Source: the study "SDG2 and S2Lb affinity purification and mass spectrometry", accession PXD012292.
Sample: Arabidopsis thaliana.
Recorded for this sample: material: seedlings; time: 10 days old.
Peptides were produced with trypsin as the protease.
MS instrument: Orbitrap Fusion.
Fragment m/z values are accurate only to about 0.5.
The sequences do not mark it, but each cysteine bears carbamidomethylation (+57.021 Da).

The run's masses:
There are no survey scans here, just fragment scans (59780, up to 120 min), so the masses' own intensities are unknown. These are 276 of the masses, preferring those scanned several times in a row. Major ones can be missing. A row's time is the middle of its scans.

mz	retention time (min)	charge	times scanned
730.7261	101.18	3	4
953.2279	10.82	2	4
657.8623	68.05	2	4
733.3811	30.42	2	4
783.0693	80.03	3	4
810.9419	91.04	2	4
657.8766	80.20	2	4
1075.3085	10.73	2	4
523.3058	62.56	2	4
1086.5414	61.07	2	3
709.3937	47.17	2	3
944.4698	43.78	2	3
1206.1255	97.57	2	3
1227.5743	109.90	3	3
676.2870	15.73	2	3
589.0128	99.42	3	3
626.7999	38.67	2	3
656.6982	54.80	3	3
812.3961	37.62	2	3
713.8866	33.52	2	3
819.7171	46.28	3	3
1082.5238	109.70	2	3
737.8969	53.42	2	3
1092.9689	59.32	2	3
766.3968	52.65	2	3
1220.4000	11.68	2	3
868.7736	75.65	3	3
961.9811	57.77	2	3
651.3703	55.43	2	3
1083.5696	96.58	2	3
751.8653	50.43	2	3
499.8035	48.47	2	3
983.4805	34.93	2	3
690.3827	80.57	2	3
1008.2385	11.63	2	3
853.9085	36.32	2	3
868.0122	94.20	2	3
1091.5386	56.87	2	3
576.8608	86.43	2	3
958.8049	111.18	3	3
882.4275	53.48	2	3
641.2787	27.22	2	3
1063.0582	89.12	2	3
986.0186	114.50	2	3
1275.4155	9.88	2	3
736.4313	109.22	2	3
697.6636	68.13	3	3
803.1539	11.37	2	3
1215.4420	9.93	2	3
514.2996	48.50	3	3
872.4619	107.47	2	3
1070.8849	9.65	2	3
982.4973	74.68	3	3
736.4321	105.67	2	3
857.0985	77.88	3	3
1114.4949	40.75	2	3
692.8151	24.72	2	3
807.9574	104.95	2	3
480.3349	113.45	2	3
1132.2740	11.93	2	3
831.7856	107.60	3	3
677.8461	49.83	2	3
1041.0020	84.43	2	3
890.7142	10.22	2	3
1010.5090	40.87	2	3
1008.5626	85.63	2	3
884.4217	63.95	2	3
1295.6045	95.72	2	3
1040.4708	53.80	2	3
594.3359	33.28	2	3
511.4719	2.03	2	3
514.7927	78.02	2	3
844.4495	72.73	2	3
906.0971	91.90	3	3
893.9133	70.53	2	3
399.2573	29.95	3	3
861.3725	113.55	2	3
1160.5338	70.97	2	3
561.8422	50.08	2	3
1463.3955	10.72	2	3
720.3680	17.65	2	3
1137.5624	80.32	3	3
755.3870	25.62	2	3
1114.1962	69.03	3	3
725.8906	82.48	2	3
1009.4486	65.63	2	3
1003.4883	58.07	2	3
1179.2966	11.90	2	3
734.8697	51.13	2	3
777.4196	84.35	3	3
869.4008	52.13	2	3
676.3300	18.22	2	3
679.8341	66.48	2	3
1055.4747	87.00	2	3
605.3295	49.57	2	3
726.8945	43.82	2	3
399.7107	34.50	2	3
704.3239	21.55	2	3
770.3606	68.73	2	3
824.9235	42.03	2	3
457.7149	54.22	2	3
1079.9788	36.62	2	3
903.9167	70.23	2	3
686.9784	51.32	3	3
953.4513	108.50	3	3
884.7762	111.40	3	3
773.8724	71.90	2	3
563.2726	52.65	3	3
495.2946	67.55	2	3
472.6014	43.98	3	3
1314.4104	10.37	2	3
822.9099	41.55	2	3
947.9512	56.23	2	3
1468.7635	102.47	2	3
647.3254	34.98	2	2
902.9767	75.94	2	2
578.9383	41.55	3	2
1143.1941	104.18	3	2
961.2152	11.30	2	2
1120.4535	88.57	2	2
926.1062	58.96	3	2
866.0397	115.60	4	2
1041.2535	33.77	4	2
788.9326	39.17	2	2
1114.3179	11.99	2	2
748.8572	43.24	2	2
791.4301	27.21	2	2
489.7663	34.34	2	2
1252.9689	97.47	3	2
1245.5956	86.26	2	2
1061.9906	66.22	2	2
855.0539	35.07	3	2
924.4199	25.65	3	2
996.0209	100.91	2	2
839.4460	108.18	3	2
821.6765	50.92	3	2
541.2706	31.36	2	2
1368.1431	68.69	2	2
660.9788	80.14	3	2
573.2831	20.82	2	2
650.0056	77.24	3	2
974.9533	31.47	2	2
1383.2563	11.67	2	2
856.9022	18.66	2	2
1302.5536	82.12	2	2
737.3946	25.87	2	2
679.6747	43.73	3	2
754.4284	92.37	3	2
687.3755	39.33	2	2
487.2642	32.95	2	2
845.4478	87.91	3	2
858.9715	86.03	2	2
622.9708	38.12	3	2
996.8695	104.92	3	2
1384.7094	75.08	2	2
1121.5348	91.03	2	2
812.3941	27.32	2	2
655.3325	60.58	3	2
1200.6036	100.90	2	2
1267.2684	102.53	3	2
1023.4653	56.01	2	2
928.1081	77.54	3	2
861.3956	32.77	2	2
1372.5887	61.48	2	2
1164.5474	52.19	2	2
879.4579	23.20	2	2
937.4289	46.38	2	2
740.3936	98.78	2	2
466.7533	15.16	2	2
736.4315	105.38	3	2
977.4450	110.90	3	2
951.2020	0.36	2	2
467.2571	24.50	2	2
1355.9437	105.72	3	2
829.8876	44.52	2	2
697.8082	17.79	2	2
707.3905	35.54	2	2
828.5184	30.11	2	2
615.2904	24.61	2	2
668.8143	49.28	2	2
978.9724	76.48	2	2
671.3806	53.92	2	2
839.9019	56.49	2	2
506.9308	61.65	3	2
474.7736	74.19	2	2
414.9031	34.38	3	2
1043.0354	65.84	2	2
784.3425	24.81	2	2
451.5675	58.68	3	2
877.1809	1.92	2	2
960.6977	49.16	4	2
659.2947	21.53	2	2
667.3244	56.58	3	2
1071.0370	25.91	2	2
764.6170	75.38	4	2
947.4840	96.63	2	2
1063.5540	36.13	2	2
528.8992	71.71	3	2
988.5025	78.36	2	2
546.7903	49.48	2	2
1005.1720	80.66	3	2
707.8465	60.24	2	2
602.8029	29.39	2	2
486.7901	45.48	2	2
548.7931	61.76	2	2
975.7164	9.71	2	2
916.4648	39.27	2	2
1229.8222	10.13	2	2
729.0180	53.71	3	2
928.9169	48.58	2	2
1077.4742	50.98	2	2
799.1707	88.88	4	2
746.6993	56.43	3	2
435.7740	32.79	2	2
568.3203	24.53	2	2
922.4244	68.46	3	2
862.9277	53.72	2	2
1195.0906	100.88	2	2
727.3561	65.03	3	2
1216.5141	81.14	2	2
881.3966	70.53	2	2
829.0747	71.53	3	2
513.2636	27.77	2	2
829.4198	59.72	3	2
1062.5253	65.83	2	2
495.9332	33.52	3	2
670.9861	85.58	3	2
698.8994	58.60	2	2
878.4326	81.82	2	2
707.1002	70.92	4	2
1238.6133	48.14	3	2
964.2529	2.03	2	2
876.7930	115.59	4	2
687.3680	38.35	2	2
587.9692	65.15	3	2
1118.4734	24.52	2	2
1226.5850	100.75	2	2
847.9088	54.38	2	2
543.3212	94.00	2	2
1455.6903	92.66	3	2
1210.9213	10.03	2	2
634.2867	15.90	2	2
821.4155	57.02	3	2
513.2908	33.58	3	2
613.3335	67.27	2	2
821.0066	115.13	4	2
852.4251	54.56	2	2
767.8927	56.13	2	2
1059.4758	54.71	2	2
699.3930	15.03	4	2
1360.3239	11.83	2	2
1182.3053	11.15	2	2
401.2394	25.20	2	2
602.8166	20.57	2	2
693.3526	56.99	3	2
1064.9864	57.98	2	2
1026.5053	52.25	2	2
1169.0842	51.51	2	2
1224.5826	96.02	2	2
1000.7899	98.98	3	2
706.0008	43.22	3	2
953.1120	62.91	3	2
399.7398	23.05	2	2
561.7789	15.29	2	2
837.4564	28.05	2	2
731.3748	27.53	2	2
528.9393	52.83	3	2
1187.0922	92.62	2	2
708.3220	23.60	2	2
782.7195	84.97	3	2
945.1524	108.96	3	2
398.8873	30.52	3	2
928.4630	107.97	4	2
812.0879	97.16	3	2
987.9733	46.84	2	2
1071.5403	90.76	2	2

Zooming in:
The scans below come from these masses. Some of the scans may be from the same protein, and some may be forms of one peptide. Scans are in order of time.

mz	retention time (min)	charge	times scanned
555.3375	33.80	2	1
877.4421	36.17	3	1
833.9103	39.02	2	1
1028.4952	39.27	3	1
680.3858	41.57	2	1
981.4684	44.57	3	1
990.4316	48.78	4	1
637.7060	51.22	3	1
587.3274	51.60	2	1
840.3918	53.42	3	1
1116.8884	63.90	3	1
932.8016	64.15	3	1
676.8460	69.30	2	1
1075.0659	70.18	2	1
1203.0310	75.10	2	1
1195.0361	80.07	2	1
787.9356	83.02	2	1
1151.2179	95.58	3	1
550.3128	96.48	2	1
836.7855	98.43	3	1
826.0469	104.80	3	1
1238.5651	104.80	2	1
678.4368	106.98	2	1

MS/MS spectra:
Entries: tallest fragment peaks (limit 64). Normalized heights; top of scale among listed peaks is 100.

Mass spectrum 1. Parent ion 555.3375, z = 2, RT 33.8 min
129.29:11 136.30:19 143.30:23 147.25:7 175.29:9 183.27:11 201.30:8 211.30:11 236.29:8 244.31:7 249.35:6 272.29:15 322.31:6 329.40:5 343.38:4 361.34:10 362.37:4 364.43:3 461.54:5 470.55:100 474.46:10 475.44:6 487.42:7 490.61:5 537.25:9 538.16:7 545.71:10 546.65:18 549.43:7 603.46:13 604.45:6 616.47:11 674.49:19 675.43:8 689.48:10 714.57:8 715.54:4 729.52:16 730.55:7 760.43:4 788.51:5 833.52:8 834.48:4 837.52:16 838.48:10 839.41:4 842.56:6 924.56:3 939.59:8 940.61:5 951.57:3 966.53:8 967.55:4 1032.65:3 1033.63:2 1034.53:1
Annotation: y1+ +K at 147.25 | y2+ +P at 244.31 | y4+ +SR at 487.42 | y5+ +E at 616.47 | y6+ +L at 729.52 | y7+ +L at 842.56 | y8+ +P at 939.59 | y8++ at 470.55 | y1-H2O+ at 129.29 | a2+ at 143.30 | parent-H2O++ at 546.65 | y6+ isotope at 730.55 | y8+ isotope at 940.61
Peptide matches:
1) GIPLLESRPK [near certain]
Source protein: Chloride channel protein CLC-d (CLC-D, P92943)

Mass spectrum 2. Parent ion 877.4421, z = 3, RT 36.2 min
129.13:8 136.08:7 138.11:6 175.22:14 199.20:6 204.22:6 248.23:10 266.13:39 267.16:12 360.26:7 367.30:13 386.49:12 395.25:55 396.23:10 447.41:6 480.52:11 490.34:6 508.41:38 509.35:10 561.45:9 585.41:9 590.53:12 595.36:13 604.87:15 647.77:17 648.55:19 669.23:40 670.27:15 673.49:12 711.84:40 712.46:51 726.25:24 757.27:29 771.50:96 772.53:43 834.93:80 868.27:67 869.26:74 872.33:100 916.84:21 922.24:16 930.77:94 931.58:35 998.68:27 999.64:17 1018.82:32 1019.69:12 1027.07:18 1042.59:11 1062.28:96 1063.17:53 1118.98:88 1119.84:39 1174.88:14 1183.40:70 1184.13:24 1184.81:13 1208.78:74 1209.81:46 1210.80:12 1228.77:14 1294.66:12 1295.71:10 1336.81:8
Annotation: y1+ +R at 175.22 | y3+ +AN at 360.26 | y4+ +S at 447.41 | y5+ +N at 561.45 | y7+ +PL at 771.50 | y7++ at 386.49 | y10+ +GGI at 998.68 | y12+ +PL at 1208.78 | y12++ at 604.87 | y13+ +K at 1336.81 | y13++ at 669.23 | y16++ +FHD at 868.27 | y19++ +NEG at 1018.82 | y20++ +S at 1062.28 | y21++ +I at 1118.98 | y22++ +E at 1183.40 | y23+++ +H at 834.93 | b2+ +AG at 129.13 | b3+ +H at 266.13 | b4+ +E at 395.25 | b5+ +I at 508.41 | b6+ +S at 595.36 | b10+ at 1042.59 | b11++ +H at 590.53 | b12+ +D at 1294.66 | b12++ at 647.77 | b13++ +K at 711.84 | b18++ at 930.77 | b24++ at 1228.77 | b3-H2O+ at 248.23 | b5-H2O+ at 490.34 | a4+ at 367.30 | b4+ isotope at 396.23 | b5+ isotope at 509.35 | y7+ isotope at 772.53 | y10+ isotope at 999.64 | y12+ isotope at 1209.81 | b12+ isotope at 1295.71
Peptide matches:
1) AGHEISNEGFHDKPLGGIPLNSANR [near certain]
Source protein: Protein kinase domain-containing protein (At5g57610, A0A178UE09)

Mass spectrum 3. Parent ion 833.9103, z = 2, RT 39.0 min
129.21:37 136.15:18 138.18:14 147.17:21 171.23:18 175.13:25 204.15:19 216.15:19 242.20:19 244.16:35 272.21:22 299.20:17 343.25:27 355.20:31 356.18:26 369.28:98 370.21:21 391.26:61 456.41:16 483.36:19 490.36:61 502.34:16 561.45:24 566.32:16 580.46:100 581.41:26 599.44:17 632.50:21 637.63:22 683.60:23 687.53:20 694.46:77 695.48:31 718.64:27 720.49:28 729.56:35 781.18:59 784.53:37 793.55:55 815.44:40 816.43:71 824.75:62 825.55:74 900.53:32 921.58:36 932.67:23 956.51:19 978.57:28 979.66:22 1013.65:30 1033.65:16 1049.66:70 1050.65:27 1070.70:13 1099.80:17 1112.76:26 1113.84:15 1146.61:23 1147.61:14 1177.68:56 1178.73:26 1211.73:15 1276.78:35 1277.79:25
Annotation: y1+ +R at 175.13 | y2+ +P at 272.21 | y3+ +P at 369.28 | y4+ +N at 483.36 | y5+ +P at 580.46 | y6+ +N at 694.46 | y7+ +V at 793.55 | y8+ +Q at 921.58 | y9+ +Q at 1049.66 | y10+ +Q at 1177.68 | y11+ +V at 1276.78 | b2+ +GW at 244.16 | b3+ +M(+15.99) at 391.26 | b4+ +V at 490.36 | b8-NH3+ at 956.51 | a2+ at 216.15 | parent-H2O++ at 824.75 | y3+ isotope at 370.21 | y5+ isotope at 581.41 | y6+ isotope at 695.48 | y9+ isotope at 1050.65 | y10+ isotope at 1178.73 | y11+ isotope at 1277.79
Peptide matches:
1) GWM(+15.99)VQQQVNPNPPR [near certain]
Source protein: Protein kinase domain-containing protein (At5g57610, A0A178UE09)

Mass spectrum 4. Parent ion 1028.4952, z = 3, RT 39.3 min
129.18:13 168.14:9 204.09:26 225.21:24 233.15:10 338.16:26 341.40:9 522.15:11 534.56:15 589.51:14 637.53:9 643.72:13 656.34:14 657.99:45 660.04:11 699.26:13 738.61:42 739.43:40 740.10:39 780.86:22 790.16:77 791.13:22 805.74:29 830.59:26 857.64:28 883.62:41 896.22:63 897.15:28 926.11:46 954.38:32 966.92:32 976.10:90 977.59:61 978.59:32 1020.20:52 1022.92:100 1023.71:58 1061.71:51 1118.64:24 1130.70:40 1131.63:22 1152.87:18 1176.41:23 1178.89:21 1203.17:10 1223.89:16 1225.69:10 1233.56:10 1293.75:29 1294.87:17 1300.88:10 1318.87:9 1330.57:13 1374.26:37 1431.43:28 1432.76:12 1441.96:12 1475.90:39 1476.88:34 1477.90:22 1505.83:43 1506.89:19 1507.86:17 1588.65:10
Annotation: y10+ at 1130.70 | y11+ +Y at 1293.75 | y13+ +PD at 1505.83 | y16++ +HYT at 954.38 | y21++ at 1223.89 | y23++ +NV at 1330.57 | b2+ +SH at 225.21 | b3+ +I at 338.16 | b11++ at 589.51 | b12++ +H at 657.99 | b14++ +YT at 790.16 | b16++ +PD at 896.22 | b17++ +Y at 977.59 | b21++ at 1176.41 | y7-NH3+ at 830.59 | b14-H2O++ at 780.86 | parent-H2O+++ at 1022.92 | y10+ isotope at 1131.63 | y11+ isotope at 1294.87 | y13+ isotope at 1506.89
Peptide matches:
1) SHISNVGRPNDHYTPDYPVSNYPLGQR [very likely]
Source protein: Protein kinase domain-containing protein (At5g57610, A0A178UE09)

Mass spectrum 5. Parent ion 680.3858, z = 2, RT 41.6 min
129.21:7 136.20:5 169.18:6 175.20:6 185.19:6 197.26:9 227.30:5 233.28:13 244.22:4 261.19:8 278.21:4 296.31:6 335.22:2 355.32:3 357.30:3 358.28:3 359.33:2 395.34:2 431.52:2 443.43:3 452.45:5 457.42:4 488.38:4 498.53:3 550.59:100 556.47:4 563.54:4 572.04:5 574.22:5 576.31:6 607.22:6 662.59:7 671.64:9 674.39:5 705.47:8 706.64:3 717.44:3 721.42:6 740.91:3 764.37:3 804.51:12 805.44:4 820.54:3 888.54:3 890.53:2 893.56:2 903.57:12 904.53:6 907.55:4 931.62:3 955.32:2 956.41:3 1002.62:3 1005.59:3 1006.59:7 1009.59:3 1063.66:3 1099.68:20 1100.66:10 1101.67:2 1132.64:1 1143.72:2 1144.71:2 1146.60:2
Annotation: y1+ +R at 175.20 | y5+ at 576.31 | y6+ +E at 705.47 | y7+ +V at 804.51 | y8+ +V at 903.57 | y8++ at 452.45 | y9+ +V at 1002.62 | y10+ +P at 1099.68 | y10++ at 550.59 | b2+ +FL at 261.19 | b3+ +P at 358.28 | b4+ +V at 457.42 | b5+ +V at 556.47 | y4-NH3+ at 488.38 | a2+ at 233.28 | parent-H2O++ at 671.64 | y6+ isotope at 706.64 | y7+ isotope at 805.44 | y8+ isotope at 904.53 | y10+ isotope at 1100.66
Peptide matches:
1) FLPVVVEASKDR [near certain]
Source protein: Serine/threonine-protein phosphatase 2A 65 kDa regulatory subunit A alpha isoform (PP2AA1, Q38845)

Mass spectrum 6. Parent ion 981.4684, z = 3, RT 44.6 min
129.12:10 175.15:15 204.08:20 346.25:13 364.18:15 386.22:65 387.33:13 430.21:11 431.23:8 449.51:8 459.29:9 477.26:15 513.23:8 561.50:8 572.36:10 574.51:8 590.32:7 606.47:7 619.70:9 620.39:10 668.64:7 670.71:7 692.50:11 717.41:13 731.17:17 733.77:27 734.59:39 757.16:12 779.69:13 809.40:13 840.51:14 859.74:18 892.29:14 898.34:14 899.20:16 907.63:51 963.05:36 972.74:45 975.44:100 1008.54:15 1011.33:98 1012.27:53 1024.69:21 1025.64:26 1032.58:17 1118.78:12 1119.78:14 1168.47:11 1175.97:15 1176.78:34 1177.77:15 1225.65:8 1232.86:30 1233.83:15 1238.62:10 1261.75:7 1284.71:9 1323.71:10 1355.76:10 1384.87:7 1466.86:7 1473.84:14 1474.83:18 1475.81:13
Annotation: y1+ +R at 175.15 | y6+ at 692.50 | y9+ +PNE at 1032.58 | y12+ +GAY at 1323.71 | y13++ +H at 731.17 | y16++ +PTH at 898.34 | y18++ +PK at 1011.33 | y22++ at 1232.86 | b3+ +ESF at 364.18 | b4+ +L at 477.26 | b5+ +L at 590.32 | b14++ at 809.40 | b3-H2O+ at 346.25 | b4-H2O+ at 459.29 | b5-H2O+ at 572.36 | b11-NH3+ at 1225.65 | y21++ or b21++ at 1175.97
Peptide matches:
1) ESFLLNTDPKPTHHGAYPNETFGPDR picked at isotope +2 [very likely]
2) ESFLLN(+0.98)TDPKPTHHGAYPNETFGPDR picked at isotope +1 [long shot]
A deamidated peptide is hard to tell from a heavier isotope of the unmodified one.
Source protein: Protein kinase domain-containing protein (At5g57610, A0A178UE09)

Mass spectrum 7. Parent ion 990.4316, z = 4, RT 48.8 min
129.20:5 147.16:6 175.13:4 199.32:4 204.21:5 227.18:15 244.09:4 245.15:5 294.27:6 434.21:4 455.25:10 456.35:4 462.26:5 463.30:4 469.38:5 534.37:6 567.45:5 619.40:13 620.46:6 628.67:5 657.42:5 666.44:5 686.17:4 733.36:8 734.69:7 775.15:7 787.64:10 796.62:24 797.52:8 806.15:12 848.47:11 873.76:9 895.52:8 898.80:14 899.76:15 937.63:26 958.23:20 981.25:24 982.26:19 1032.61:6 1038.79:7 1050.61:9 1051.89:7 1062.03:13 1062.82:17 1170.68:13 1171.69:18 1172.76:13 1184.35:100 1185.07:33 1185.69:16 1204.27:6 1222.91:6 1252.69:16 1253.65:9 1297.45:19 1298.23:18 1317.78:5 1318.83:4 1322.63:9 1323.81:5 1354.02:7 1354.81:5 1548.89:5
Annotation: y1+ +K at 147.16 | y2+ +F at 294.27 | y5+ +PNN at 619.40 | y6+ +N at 733.36 | y7+ +D at 848.47 | y9+ +DS at 1050.61 | y11+ +DS at 1252.69 | y14++ +PEI at 796.62 | b2+ +DQ at 244.09 | b8+ at 937.63 | b8++ at 469.38 | b18++ at 1062.03 | b22++ at 1297.45 | b23++ +I at 1354.02 | y1-H2O+ at 129.20 | y9-H2O+ at 1032.61 | b2-NH3+ at 227.18 | b20++ or b31+++ at 1184.35 | y5+ isotope at 620.46 | y11+ isotope at 1253.65
Peptide matches:
1) DQVRPELVENESEHM(+15.99)NAQDEPEIDSDSDNPNNFK picked at isotope +1 [likely]
2) DQVRPELVENESEH(+15.99)MNAQDEPEIDSDSDNPNNFK picked at isotope +1 [long shot]
Too few site-determining ions to place the modification firmly.
Source protein: Protein kinase domain-containing protein (At5g57610, A0A178UE09)

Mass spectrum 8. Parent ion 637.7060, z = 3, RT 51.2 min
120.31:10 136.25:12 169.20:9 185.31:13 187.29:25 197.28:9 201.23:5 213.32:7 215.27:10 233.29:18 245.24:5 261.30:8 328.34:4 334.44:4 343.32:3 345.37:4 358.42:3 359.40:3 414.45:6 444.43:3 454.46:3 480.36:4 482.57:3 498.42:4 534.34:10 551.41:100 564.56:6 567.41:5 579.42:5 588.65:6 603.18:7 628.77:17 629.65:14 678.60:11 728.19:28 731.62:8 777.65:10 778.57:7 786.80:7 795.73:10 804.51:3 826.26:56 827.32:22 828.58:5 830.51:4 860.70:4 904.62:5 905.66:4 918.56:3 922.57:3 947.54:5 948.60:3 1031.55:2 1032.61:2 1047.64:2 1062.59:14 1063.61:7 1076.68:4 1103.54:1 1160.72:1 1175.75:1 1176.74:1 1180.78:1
Relative to scan 5, this peptide measures about 551.34 Da heavier. Recurring here: that scan's b2+. Moved by the same mass, divided by the ion's charge: that scan's y8++ to 728.19 (y13++ here), y10++ to 826.26 (y15++ here).
Annotation: y10++ at 564.56 | y11++ +E at 628.77 | y12++ +V at 678.60 | y13++ +V at 728.19 | y14++ +V at 777.65 | y15++ +P at 826.26 | b2+ +FL at 261.30 | a2+ at 233.29 | b15+++ or y15+++ at 551.41
Peptide matches:
1) FLPVVVEASKDRVPNIK [near certain]
Source protein: Serine/threonine-protein phosphatase 2A 65 kDa regulatory subunit A alpha isoform (PP2AA1, Q38845)

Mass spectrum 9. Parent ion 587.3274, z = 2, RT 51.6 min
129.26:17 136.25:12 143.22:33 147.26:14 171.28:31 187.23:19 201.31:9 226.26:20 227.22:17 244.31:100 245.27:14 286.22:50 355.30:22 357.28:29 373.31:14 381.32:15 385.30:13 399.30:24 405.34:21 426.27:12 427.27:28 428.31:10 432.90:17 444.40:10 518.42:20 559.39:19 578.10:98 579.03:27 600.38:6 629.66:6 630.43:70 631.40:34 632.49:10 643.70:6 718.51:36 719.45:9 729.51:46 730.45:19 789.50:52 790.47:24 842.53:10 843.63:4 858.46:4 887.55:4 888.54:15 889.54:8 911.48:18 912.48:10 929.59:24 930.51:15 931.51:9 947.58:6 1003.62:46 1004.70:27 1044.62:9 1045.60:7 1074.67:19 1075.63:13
Annotation: y1+ +K at 147.26 | y4+ +GSN at 405.34 | y5+ +L at 518.42 | y7+ +SI at 718.51 | y8+ +A at 789.50 | y9+ +V at 888.54 | y10+ +D at 1003.62 | y11+ +A at 1074.67 | b2+ +VA at 171.28 | b3+ +D at 286.22 | b4+ +V at 385.30 | y1-H2O+ at 129.26 | a2+ at 143.22 | a4+ at 357.28 | parent-H2O++ at 578.10 | y7+ isotope at 719.45 | y8+ isotope at 790.47 | y9+ isotope at 889.54 | y10+ isotope at 1004.70 | y11+ isotope at 1075.63
Peptide matches:
1) VADVASILGSNK [near certain]
Source protein: Chloride channel protein CLC-d (CLC-D, P92943)

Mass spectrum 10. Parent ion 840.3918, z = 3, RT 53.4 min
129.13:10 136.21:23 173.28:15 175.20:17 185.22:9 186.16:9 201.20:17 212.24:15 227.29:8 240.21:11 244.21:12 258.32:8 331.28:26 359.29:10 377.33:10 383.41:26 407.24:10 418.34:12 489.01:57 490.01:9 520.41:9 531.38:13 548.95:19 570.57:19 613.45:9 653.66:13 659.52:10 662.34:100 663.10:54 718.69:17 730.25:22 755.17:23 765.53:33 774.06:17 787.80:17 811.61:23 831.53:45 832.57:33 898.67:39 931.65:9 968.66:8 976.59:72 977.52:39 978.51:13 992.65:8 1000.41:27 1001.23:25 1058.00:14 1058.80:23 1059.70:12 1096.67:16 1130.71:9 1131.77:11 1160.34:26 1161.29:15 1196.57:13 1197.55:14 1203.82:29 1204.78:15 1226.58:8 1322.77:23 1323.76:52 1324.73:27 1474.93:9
Annotation: y1+ +R at 175.20 | y3+ +QD at 418.34 | y4+ +L at 531.38 | y6+ +PH at 765.53 | y6++ at 383.41 | y8+ +PN at 976.59 | y8++ at 489.01 | y10+ +SY at 1226.58 | y11+ +P at 1323.76 | y11++ at 662.34 | y14++ +LGQ at 811.61 | y16++ +SS at 898.67 | y19++ +DGM(+15.99) at 1058.00 | y20++ +F at 1131.77 | y21++ +G at 1160.34 | y21+++ at 774.06 | y22++ +S at 1203.82 | b2+ +IS at 201.20 | b3+ +G at 258.32 | b5+ +FD at 520.41 | b12+ at 1196.57 | b3-H2O+ at 240.21 | a2+ at 173.28 | a4+ at 377.33 | y9++ or y15+++ at 570.57 | y13++ or y20+++ at 755.17 | imm. Y at 136.21 | y8+ isotope at 977.52 | y11+ isotope at 1324.73
Peptide matches:
1) ISGFDGM(+15.99)SSLGQPSYPNPHLQDR [near certain]
Source protein: Protein kinase domain-containing protein (At5g57610, A0A178UE09)

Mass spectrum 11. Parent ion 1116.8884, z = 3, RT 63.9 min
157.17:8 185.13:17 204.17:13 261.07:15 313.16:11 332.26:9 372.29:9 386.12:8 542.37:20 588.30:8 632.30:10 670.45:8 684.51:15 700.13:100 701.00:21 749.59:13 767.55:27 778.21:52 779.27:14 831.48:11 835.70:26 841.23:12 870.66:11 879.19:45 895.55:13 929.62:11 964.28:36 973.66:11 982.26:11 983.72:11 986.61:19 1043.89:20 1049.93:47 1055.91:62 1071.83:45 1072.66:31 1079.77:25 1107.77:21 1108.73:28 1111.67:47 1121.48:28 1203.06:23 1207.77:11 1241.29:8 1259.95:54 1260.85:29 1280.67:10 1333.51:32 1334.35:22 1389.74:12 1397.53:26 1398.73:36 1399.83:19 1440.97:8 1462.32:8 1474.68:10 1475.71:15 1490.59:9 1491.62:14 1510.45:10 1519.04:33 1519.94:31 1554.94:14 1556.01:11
Annotation: y2+ +GK at 204.17 | y3+ +G at 261.07 | y4+ +A at 332.26 | y6+ +PL at 542.37 | y7+ +Q at 670.45 | y8+ +P at 767.55 | y9+ +K at 895.55 | y13+ at 1398.73 | y13++ at 700.13 | y15+ +GV at 1554.94 | y15++ at 778.21 | y16++ +N(+0.98) at 835.70 | y17++ +S at 879.19 | y19++ +GI at 964.28 | y21++ +NT at 1071.83 | y22++ +V at 1121.48 | y23++ +Y at 1203.06 | y24++ +N at 1259.95 | y25++ +F at 1333.51 | y26++ +Q at 1397.53 | y28++ +GE at 1490.59 | y29++ +G at 1519.04 | y30+++ +Q at 1055.91 | b2+ +LA at 185.13 | b3+ +Q at 313.16 | b7+ at 684.51 | b8+ +F at 831.48 | b10+ +NY at 1108.73 | b11+ +V at 1207.77 | a2+ or b3++ at 157.17 | y8-H2O+ or y14++ at 749.59 | y13+ isotope at 1399.83 | y15+ isotope at 1556.01
Peptide matches:
1) LAQGGEQFNYVNTGISN(+0.98)GVPYQDKPQPLAGGK [very likely]
Source protein: Protein kinase domain-containing protein (At5g57610, A0A178UE09)

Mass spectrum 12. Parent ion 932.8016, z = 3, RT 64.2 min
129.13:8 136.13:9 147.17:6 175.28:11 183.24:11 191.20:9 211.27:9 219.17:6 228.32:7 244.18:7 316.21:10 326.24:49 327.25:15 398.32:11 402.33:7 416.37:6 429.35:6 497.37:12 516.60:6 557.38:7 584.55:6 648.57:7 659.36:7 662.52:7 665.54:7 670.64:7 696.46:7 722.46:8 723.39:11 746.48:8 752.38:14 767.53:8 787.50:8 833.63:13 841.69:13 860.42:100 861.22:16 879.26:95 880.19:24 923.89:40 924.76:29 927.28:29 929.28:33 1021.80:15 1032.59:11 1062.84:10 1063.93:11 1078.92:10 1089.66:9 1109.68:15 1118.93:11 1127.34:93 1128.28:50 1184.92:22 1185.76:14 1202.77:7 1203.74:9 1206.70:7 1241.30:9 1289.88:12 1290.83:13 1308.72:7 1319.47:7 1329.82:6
Annotation: y1+ +R at 175.28 | y3+ +QV at 402.33 | y8+ at 1032.59 | y11+ +PTV at 1329.82 | y11++ at 665.54 | y12++ +N at 722.46 | y15++ +PSE at 879.26 | y17++ +WV at 1021.80 | y18++ +N at 1078.92 | y19++ +P at 1127.34 | y20++ +D at 1184.92 | y21++ +L at 1241.30 | y22++ +P at 1289.88 | y22+++ at 860.42 | b2+ +AF at 219.17 | b3+ +P at 316.21 | b4+ +L at 429.35 | b15++ at 833.63 | y4-H2O+ at 497.37 | b11-H2O+ at 1206.70 | b19-H2O++ at 1063.93 | a2+ at 191.20
Peptide matches:
1) AFPLDPNWVPSENPTVHNEHLQVR [near certain]
Source protein: Protein kinase domain-containing protein (At5g57610, A0A178UE09)

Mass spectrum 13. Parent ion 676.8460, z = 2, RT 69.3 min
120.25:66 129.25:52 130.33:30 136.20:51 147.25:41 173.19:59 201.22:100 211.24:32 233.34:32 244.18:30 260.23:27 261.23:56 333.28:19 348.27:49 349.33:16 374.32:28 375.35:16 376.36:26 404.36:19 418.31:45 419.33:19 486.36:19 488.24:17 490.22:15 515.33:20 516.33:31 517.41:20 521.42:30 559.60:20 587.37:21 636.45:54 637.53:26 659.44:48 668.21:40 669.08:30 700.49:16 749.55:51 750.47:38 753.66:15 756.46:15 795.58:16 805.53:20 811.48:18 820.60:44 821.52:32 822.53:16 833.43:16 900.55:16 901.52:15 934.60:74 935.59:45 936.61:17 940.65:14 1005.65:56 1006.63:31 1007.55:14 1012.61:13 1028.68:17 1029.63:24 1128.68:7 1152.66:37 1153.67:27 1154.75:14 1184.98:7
Annotation: y1+ +K at 147.25 | y2+ +N at 261.23 | y3+ +I at 374.32 | y4+ +F at 521.42 | y5+ +D at 636.45 | y6+ +I at 749.55 | y7+ +A at 820.60 | y8+ +N at 934.60 | y9+ +A at 1005.65 | y10+ +F at 1152.66 | b2+ +AE at 201.22 | b3+ +F at 348.27 | b4+ +A at 419.33 | y1-H2O+ at 129.25 | b5-H2O+ at 515.33 | b5-NH3+ at 516.33 | b6-NH3+ at 587.37 | b7-NH3+ at 700.49 | a2+ at 173.19 | parent-H2O++ at 668.21 | imm. F at 120.25 | y5+ isotope at 637.53 | y8+ isotope at 935.59 | y9+ isotope at 1006.63 | y10+ isotope at 1153.67
Peptide matches:
1) AEFANAIDFINK [near certain]
Source protein: Phosphoinositide phosphatase SAC4 (SAC4, Q7XZU1)

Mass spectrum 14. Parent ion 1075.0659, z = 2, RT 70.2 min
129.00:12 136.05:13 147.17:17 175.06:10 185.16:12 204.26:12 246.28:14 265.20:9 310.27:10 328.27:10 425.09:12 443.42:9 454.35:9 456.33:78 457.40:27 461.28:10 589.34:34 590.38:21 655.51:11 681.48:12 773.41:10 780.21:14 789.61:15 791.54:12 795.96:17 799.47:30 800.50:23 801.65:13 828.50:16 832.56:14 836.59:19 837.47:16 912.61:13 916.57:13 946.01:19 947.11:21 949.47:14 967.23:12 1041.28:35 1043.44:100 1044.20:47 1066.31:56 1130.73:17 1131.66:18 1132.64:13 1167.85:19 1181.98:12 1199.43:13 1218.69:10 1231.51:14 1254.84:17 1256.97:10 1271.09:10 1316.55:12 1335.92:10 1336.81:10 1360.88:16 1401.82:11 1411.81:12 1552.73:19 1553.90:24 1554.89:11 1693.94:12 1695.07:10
Annotation: y1+ +K at 147.17 | y2+ +V at 246.28 | y4+ +PL at 456.33 | y7+ +SFV at 789.61 | y10+ +LVE at 1130.73 | b11+ at 1231.51 | b15+ at 1693.94 | b7-NH3+ at 773.41 | parent-H2O++ at 1066.31 | y4+ isotope at 457.40 | b15+ isotope at 1695.07
Peptide matches:
1) IGSQM(+15.99)KENDLVESFVPLVK [very likely]
Source protein: Serine/threonine-protein phosphatase 2A 65 kDa regulatory subunit A alpha isoform (PP2AA1, Q38845)

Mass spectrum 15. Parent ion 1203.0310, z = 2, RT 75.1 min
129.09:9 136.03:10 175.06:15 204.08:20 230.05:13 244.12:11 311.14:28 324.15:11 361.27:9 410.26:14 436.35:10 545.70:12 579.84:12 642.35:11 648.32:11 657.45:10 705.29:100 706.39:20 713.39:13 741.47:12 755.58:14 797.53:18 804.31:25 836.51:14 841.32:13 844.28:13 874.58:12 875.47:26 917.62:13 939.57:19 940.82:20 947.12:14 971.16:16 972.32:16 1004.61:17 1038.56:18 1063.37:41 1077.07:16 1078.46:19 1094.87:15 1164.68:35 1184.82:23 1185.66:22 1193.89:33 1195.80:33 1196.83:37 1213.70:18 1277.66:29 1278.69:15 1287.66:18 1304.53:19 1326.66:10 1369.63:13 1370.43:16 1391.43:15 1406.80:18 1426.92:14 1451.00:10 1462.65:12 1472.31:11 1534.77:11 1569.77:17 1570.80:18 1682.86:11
Annotation: y1+ +R at 175.06 | y3+ +CT at 436.35 | y5+ +PD at 648.32 | y6+ +G at 705.29 | y7+ +V at 804.31 | y8+ +A at 875.47 | y9+ +E at 1004.61 | y10+ +C at 1164.68 | y11+ +L at 1277.66 | y12+ +E at 1406.80 | y13+ +Y at 1569.77 | y14+ +L at 1682.86 | b2+ +YM(+15.99) at 311.14 | b3+ +V at 410.26 | b7+ at 836.51 | a10+ at 1213.70 | parent-H2O++ at 1193.89 | y11+ isotope at 1278.69 | y13+ isotope at 1570.80
Peptide matches:
1) YM(+15.99)VANQLYELCEAVGPDCTR [near certain]
Source protein: Serine/threonine-protein phosphatase 2A 65 kDa regulatory subunit A alpha isoform (PP2AA1, Q38845)

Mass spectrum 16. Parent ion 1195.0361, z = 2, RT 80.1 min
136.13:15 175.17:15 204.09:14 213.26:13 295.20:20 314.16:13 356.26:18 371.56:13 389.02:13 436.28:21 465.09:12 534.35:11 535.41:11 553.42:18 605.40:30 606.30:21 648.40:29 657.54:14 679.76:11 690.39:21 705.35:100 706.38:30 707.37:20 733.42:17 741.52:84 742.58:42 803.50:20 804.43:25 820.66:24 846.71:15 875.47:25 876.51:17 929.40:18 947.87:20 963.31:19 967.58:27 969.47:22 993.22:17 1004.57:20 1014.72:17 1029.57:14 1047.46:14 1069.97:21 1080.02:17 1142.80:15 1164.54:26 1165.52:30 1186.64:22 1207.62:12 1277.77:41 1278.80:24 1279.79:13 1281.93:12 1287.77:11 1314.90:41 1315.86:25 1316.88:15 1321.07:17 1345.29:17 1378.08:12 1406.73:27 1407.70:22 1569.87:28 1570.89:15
Against scan 15, this peptide measures about 15.99 Da lighter. Recurring here: that scan's y6+, y7+, y8+, y9+, y10+, y11+, y12+ and y13+. Shifted by that mass: scan 15's b2+ to 295.20.
Annotation: y1+ +R at 175.17 | y3+ +CT at 436.28 | y5+ +PD at 648.40 | y6+ +G at 705.35 | y7+ +V at 804.43 | y8+ +A at 875.47 | y9+ +E at 1004.57 | y10+ +C at 1164.54 | y11+ +L at 1277.77 | y12+ +E at 1406.73 | y13+ +Y at 1569.87 | y16++ +NQL at 963.31 | b2+ +YM at 295.20 | b6+ at 707.37 | y4-NH3+ at 534.35 | b6-NH3+ at 690.39 | b7-NH3+ at 803.50 | b10-H2O+ at 1207.62 | y6+ isotope at 706.38 | y8+ isotope at 876.51 | y11+ isotope at 1278.80 | y12+ isotope at 1407.70 | y13+ isotope at 1570.89
Peptide matches:
1) YMVANQLYELCEAVGPDCTR [near certain]
Source protein: Serine/threonine-protein phosphatase 2A 65 kDa regulatory subunit A alpha isoform (PP2AA1, Q38845)

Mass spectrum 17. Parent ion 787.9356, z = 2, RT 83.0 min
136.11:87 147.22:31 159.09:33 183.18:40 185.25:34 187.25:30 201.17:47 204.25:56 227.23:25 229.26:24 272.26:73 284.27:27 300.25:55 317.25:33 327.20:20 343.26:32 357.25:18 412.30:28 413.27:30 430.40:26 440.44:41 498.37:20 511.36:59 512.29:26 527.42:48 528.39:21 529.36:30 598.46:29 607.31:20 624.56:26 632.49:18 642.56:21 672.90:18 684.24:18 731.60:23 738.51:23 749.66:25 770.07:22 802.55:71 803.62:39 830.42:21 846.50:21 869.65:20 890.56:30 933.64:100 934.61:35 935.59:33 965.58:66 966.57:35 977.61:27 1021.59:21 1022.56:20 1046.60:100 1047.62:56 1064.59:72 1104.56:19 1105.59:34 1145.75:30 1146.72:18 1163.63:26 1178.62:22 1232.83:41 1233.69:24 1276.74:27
Annotation: y1+ +K at 147.22 | y2+ +G at 204.25 | y3+ +L at 317.25 | y5+ +PI at 527.42 | y6+ +A at 598.46 | y8+ +GM(+15.99) at 802.55 | y9+ +M at 933.64 | y10+ +I at 1046.60 | y11+ +V at 1145.75 | y12+ +S at 1232.83 | b2+ +SA at 159.09 | b3+ +L at 272.26 | b4+ +A at 343.26 | b6+ +SV at 529.36 | b7+ +I at 642.56 | b9+ +MG at 830.42 | b10+ +M(+15.99) at 977.61 | b5-H2O+ at 412.30 | b6-H2O+ at 511.36 | b7-H2O+ at 624.56 | y4+ or b5+ at 430.40 | b6-H2O+ isotope at 512.29 | y5+ isotope at 528.39 | y8+ isotope at 803.62 | y9+ isotope at 934.61 | y10+ isotope at 1047.62 | y11+ isotope at 1146.72 | y12+ isotope at 1233.69
Peptide matches:
1) SALASVIMGM(+15.99)APILGK [near certain]
Source protein: Serine/threonine-protein phosphatase 2A 65 kDa regulatory subunit A alpha isoform (PP2AA1, Q38845)

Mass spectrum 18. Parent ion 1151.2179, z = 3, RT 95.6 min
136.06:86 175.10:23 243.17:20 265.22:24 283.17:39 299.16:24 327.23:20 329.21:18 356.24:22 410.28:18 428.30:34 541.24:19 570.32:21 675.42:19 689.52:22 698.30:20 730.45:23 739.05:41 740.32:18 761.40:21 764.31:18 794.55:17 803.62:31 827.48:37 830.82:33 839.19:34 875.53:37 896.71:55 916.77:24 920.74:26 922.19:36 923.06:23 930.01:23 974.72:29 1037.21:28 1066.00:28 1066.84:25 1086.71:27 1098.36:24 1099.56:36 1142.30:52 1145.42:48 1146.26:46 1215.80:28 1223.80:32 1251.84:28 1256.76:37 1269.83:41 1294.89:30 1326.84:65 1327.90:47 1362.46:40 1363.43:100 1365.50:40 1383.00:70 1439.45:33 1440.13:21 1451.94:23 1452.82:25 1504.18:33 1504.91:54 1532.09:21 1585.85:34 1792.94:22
Annotation: y2+ +YT at 283.17 | b3+ +VND at 329.21 | b7+ at 761.40 | b12++ at 689.52 | b13++ +V at 739.05 | b14++ +E at 803.62 | b15++ +A at 839.19 | b16++ +D at 896.71 | b25++ at 1383.00 | b25+++ at 922.19 | b26++ +L at 1439.45 | b27++ +E at 1504.18 | y2-H2O+ at 265.22 | parent-H2O+++ at 1145.42 | imm. Y at 136.06
Peptide matches:
1) VNDLGFDRPEAYVEADPYKPGPGYLLEYYT [very likely]
Source protein: Protein PLASTID TRANSCRIPTIONALLY ACTIVE 7 (PTAC7, Q8VZV9)

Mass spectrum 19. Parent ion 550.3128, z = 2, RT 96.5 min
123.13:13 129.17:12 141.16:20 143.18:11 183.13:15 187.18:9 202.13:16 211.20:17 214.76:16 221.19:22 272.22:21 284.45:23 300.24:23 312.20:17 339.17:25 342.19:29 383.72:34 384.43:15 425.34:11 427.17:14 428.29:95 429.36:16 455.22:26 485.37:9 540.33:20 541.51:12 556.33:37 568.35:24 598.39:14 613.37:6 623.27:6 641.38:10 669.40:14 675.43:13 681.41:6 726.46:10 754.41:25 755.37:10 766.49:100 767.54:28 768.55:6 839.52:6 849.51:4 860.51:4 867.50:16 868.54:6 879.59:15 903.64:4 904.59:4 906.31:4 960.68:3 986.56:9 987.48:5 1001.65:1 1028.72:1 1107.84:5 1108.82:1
Annotation: y6+ at 675.43 | y8+ +DI at 903.64 | y9+ +G at 960.68 | b3+ +(+26.02)-LGD at 312.20 | b4+ +I at 425.34 | b5+ +M at 556.33 | b6+ +G at 613.37 | b7+ +L at 726.46 | b8+ +L at 839.52 | y1-H2O+ at 129.17
Peptide matches:
1) (+26.02)-LGDIMGLLNK [toss-up]
Source protein: Large ribosomal subunit protein bL19cy (At5g47190, Q8RXX5), if the peptide is right

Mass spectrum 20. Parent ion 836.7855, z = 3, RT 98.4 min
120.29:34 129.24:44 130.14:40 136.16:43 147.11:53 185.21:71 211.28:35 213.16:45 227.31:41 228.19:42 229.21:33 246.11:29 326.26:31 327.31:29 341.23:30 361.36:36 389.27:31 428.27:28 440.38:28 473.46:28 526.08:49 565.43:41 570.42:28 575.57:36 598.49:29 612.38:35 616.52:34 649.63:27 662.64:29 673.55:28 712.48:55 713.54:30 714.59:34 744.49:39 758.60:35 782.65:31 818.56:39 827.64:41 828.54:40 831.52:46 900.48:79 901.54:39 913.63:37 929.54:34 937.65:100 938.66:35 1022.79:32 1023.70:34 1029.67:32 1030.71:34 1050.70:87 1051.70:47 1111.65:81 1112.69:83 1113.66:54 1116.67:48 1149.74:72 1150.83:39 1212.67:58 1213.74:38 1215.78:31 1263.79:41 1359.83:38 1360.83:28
Annotation: y1+ +K at 147.11 | y2+ +V at 246.11 | y3+ +D at 361.36 | y5+ +GF at 565.43 | y6+ +F at 712.48 | y10+ at 1111.65 | y11+ +T at 1212.67 | y12+ +F at 1359.83 | y16++ at 900.48 | b2+ +VI at 213.16 | b6+ at 612.38 | b9+ +PDL at 937.65 | b10+ +I at 1050.70 | b10++ at 526.08 | b11+ +V at 1149.74 | b11++ at 575.57 | a2+ at 185.21 | imm. F at 120.29 | y6+ isotope at 713.54 | b9+ isotope at 938.66 | b10+ isotope at 1051.70 | b11+ isotope at 1150.83 | y11+ isotope at 1213.74 | y12+ isotope at 1360.83
Peptide matches:
1) VIAAEKPDLIVFTGDNIFGFDVK [near certain]
Source protein: Probable inactive purple acid phosphatase 29 (PAP29, Q9FMK9)

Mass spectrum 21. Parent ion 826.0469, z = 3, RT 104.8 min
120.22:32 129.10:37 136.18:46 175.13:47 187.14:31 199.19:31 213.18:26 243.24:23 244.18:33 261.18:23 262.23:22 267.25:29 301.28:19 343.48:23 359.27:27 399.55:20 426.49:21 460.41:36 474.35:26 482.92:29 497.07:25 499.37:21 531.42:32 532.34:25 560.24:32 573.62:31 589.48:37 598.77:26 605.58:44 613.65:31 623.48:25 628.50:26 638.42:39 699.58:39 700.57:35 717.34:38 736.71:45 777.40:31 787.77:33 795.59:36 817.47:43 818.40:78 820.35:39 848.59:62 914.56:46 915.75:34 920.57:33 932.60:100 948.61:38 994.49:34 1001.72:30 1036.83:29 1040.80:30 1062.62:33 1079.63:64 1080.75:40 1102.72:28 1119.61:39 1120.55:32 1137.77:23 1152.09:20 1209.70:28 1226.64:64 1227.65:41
Annotation: y1+ +R at 175.13 | y3+ +AI at 359.27 | y4+ +D at 474.35 | y5+ +D at 589.48 | y6+ +Q at 717.34 | y7+ +T at 818.40 | y8+ +N at 932.60 | y9+ +F at 1079.63 | y10+ +F at 1226.64 | b4+ at 460.41 | b5+ +Y at 623.48 | b10+ at 1137.77 | b12++ +IF at 699.58 | y10-NH3+ at 1209.70 | parent-H2O+++ at 820.35 | imm. F at 120.22 | imm. Y at 136.18 | y9+ isotope at 1080.75 | y10+ isotope at 1227.65
Peptide matches:
1) TDNEYNDLATIFFNTQDDAIR [near certain]
Source protein: Chloride channel protein CLC-d (CLC-D, P92943)

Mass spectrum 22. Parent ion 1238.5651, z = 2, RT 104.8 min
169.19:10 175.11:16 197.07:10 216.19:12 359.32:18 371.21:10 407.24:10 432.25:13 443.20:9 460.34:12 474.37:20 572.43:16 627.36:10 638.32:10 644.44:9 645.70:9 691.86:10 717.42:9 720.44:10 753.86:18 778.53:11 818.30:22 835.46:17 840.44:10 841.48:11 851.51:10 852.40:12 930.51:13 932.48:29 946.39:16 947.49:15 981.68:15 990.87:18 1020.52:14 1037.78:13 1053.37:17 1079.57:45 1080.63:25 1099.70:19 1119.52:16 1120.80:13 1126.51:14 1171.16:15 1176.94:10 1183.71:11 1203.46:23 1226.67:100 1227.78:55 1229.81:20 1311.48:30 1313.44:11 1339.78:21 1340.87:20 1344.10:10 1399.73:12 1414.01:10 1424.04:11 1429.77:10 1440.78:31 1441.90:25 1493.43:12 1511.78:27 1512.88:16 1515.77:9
The same neutral mass as scan 21, at another charge and at about the same time. Shared peaks include scan 21's b4+, y1+, y3+, y4+, y6+, y8+, y9+ and y10+.
Annotation: y1+ +R at 175.11 | y3+ +AI at 359.32 | y4+ +D at 474.37 | y6+ +QD at 717.42 | y8+ +NT at 932.48 | y9+ +F at 1079.57 | y10+ +F at 1226.67 | y11+ +I at 1339.78 | y12+ +T at 1440.78 | y13+ +A at 1511.78 | b4+ at 460.34 | b7+ +YND at 852.40 | b4-NH3+ at 443.20 | b10-H2O+ at 1119.52 | a4+ at 432.25 | parent-H2O++ at 1229.81 | y9+ isotope at 1080.63 | y10+ isotope at 1227.78 | y11+ isotope at 1340.87 | y12+ isotope at 1441.90 | y13+ isotope at 1512.88
Peptide matches:
1) TDNEYNDLATIFFNTQDDAIR [near certain]
Source protein: Chloride channel protein CLC-d (CLC-D, P92943)

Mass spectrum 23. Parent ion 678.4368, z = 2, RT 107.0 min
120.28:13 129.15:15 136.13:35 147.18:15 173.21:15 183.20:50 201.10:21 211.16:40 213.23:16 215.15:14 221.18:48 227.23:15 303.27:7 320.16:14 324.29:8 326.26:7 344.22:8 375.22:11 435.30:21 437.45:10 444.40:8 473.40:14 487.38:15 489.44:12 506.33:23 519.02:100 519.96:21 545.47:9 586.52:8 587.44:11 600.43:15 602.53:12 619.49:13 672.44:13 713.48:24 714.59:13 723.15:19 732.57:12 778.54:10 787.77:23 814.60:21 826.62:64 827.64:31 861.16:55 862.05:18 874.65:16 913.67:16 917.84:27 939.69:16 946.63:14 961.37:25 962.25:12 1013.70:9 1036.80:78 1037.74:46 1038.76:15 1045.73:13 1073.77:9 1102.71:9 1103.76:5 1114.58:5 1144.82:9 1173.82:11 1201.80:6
Annotation: y1+ +K at 147.18 | y4+ +NLI at 487.38 | y5+ +L at 600.43 | y6+ +I at 713.48 | y7+ +I at 826.62 | y8+ +I at 939.69 | y9+ +P at 1036.80 | y9++ at 519.02 | b2+ +YG at 221.18 | b3+ +V at 320.16 | y1-H2O+ at 129.15 | b3-NH3+ at 303.27 | y6+ isotope at 714.59 | y7+ isotope at 827.64 | y9+ isotope at 1037.74
Peptide matches:
1) YGVPIIILNLIK [near certain]
Source protein: Phosphoinositide phosphatase SAC4 (SAC4, Q7XZU1)

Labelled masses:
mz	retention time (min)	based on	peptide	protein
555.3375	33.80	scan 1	GIPLLESRPK	CLC-D
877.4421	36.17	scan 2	AGHEISNEGFHDKPLGGIPLNSANR	Protein kinase domain-containing protein (A0A178UE09)
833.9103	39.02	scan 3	GWM(+15.99)VQQQVNPNPPR	Protein kinase domain-containing protein (A0A178UE09)
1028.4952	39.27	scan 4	SHISNVGRPNDHYTPDYPVSNYPLGQR	Protein kinase domain-containing protein (A0A178UE09)
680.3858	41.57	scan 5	FLPVVVEASKDR	PP2AA1
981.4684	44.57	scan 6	ESFLLNTDPKPTHHGAYPNETFGPDR picked at isotope +2	Protein kinase domain-containing protein (A0A178UE09)
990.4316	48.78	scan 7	DQVRPELVENESEHM(+15.99)NAQDEPEIDSDSDNPNNFK picked at isotope +1 (site uncertain)	Protein kinase domain-containing protein (A0A178UE09)
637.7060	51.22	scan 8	FLPVVVEASKDRVPNIK	PP2AA1
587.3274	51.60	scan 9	VADVASILGSNK	CLC-D
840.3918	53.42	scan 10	ISGFDGM(+15.99)SSLGQPSYPNPHLQDR	Protein kinase domain-containing protein (A0A178UE09)
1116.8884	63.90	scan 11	LAQGGEQFNYVNTGISN(+0.98)GVPYQDKPQPLAGGK	Protein kinase domain-containing protein (A0A178UE09)
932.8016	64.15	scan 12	AFPLDPNWVPSENPTVHNEHLQVR	Protein kinase domain-containing protein (A0A178UE09)
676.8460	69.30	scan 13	AEFANAIDFINK	SAC4
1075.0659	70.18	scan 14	IGSQM(+15.99)KENDLVESFVPLVK	PP2AA1
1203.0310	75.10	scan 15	YM(+15.99)VANQLYELCEAVGPDCTR	PP2AA1
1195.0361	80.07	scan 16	YMVANQLYELCEAVGPDCTR	PP2AA1
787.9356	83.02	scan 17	SALASVIMGM(+15.99)APILGK	PP2AA1
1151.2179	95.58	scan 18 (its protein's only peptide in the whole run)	VNDLGFDRPEAYVEADPYKPGPGYLLEYYT	PTAC7 (rests on one peptide)
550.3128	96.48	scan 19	(+26.02)-LGDIMGLLNK (only a guess)	At5g47190, if the peptide is right
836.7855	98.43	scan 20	VIAAEKPDLIVFTGDNIFGFDVK	PAP29
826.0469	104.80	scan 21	TDNEYNDLATIFFNTQDDAIR	CLC-D
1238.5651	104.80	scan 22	TDNEYNDLATIFFNTQDDAIR	CLC-D
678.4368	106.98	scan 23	YGVPIIILNLIK	SAC4

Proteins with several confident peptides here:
- Scans 1, 9, 21 and 22: 3 peptides of Chloride channel protein CLC-d (CLC-D, P92943). These scans cover residues 415-435, 570-579 and 605-616 of its 792 residues.
- Scans 2, 3, 4, 6, 7, 10, 11 and 12: 8 peptides of Protein kinase domain-containing protein (At5g57610, A0A178UE09). These scans cover residues 375-414, 420-471, 561-607, 638-669 and 725-758 of its 1054 residues.
- Scans 5, 8, 14, 15, 16 and 17: 5 peptides of Serine/threonine-protein phosphatase 2A 65 kDa regulatory subunit A alpha isoform (PP2AA1, Q38845). These scans cover residues 113-131, 259-278, 337-352 and 515-531 of its 588 residues.
- Scans 13 and 23: 2 peptides of Phosphoinositide phosphatase SAC4 (SAC4, Q7XZU1). These scans cover residues 341-352 and 365-376 of its 831 residues.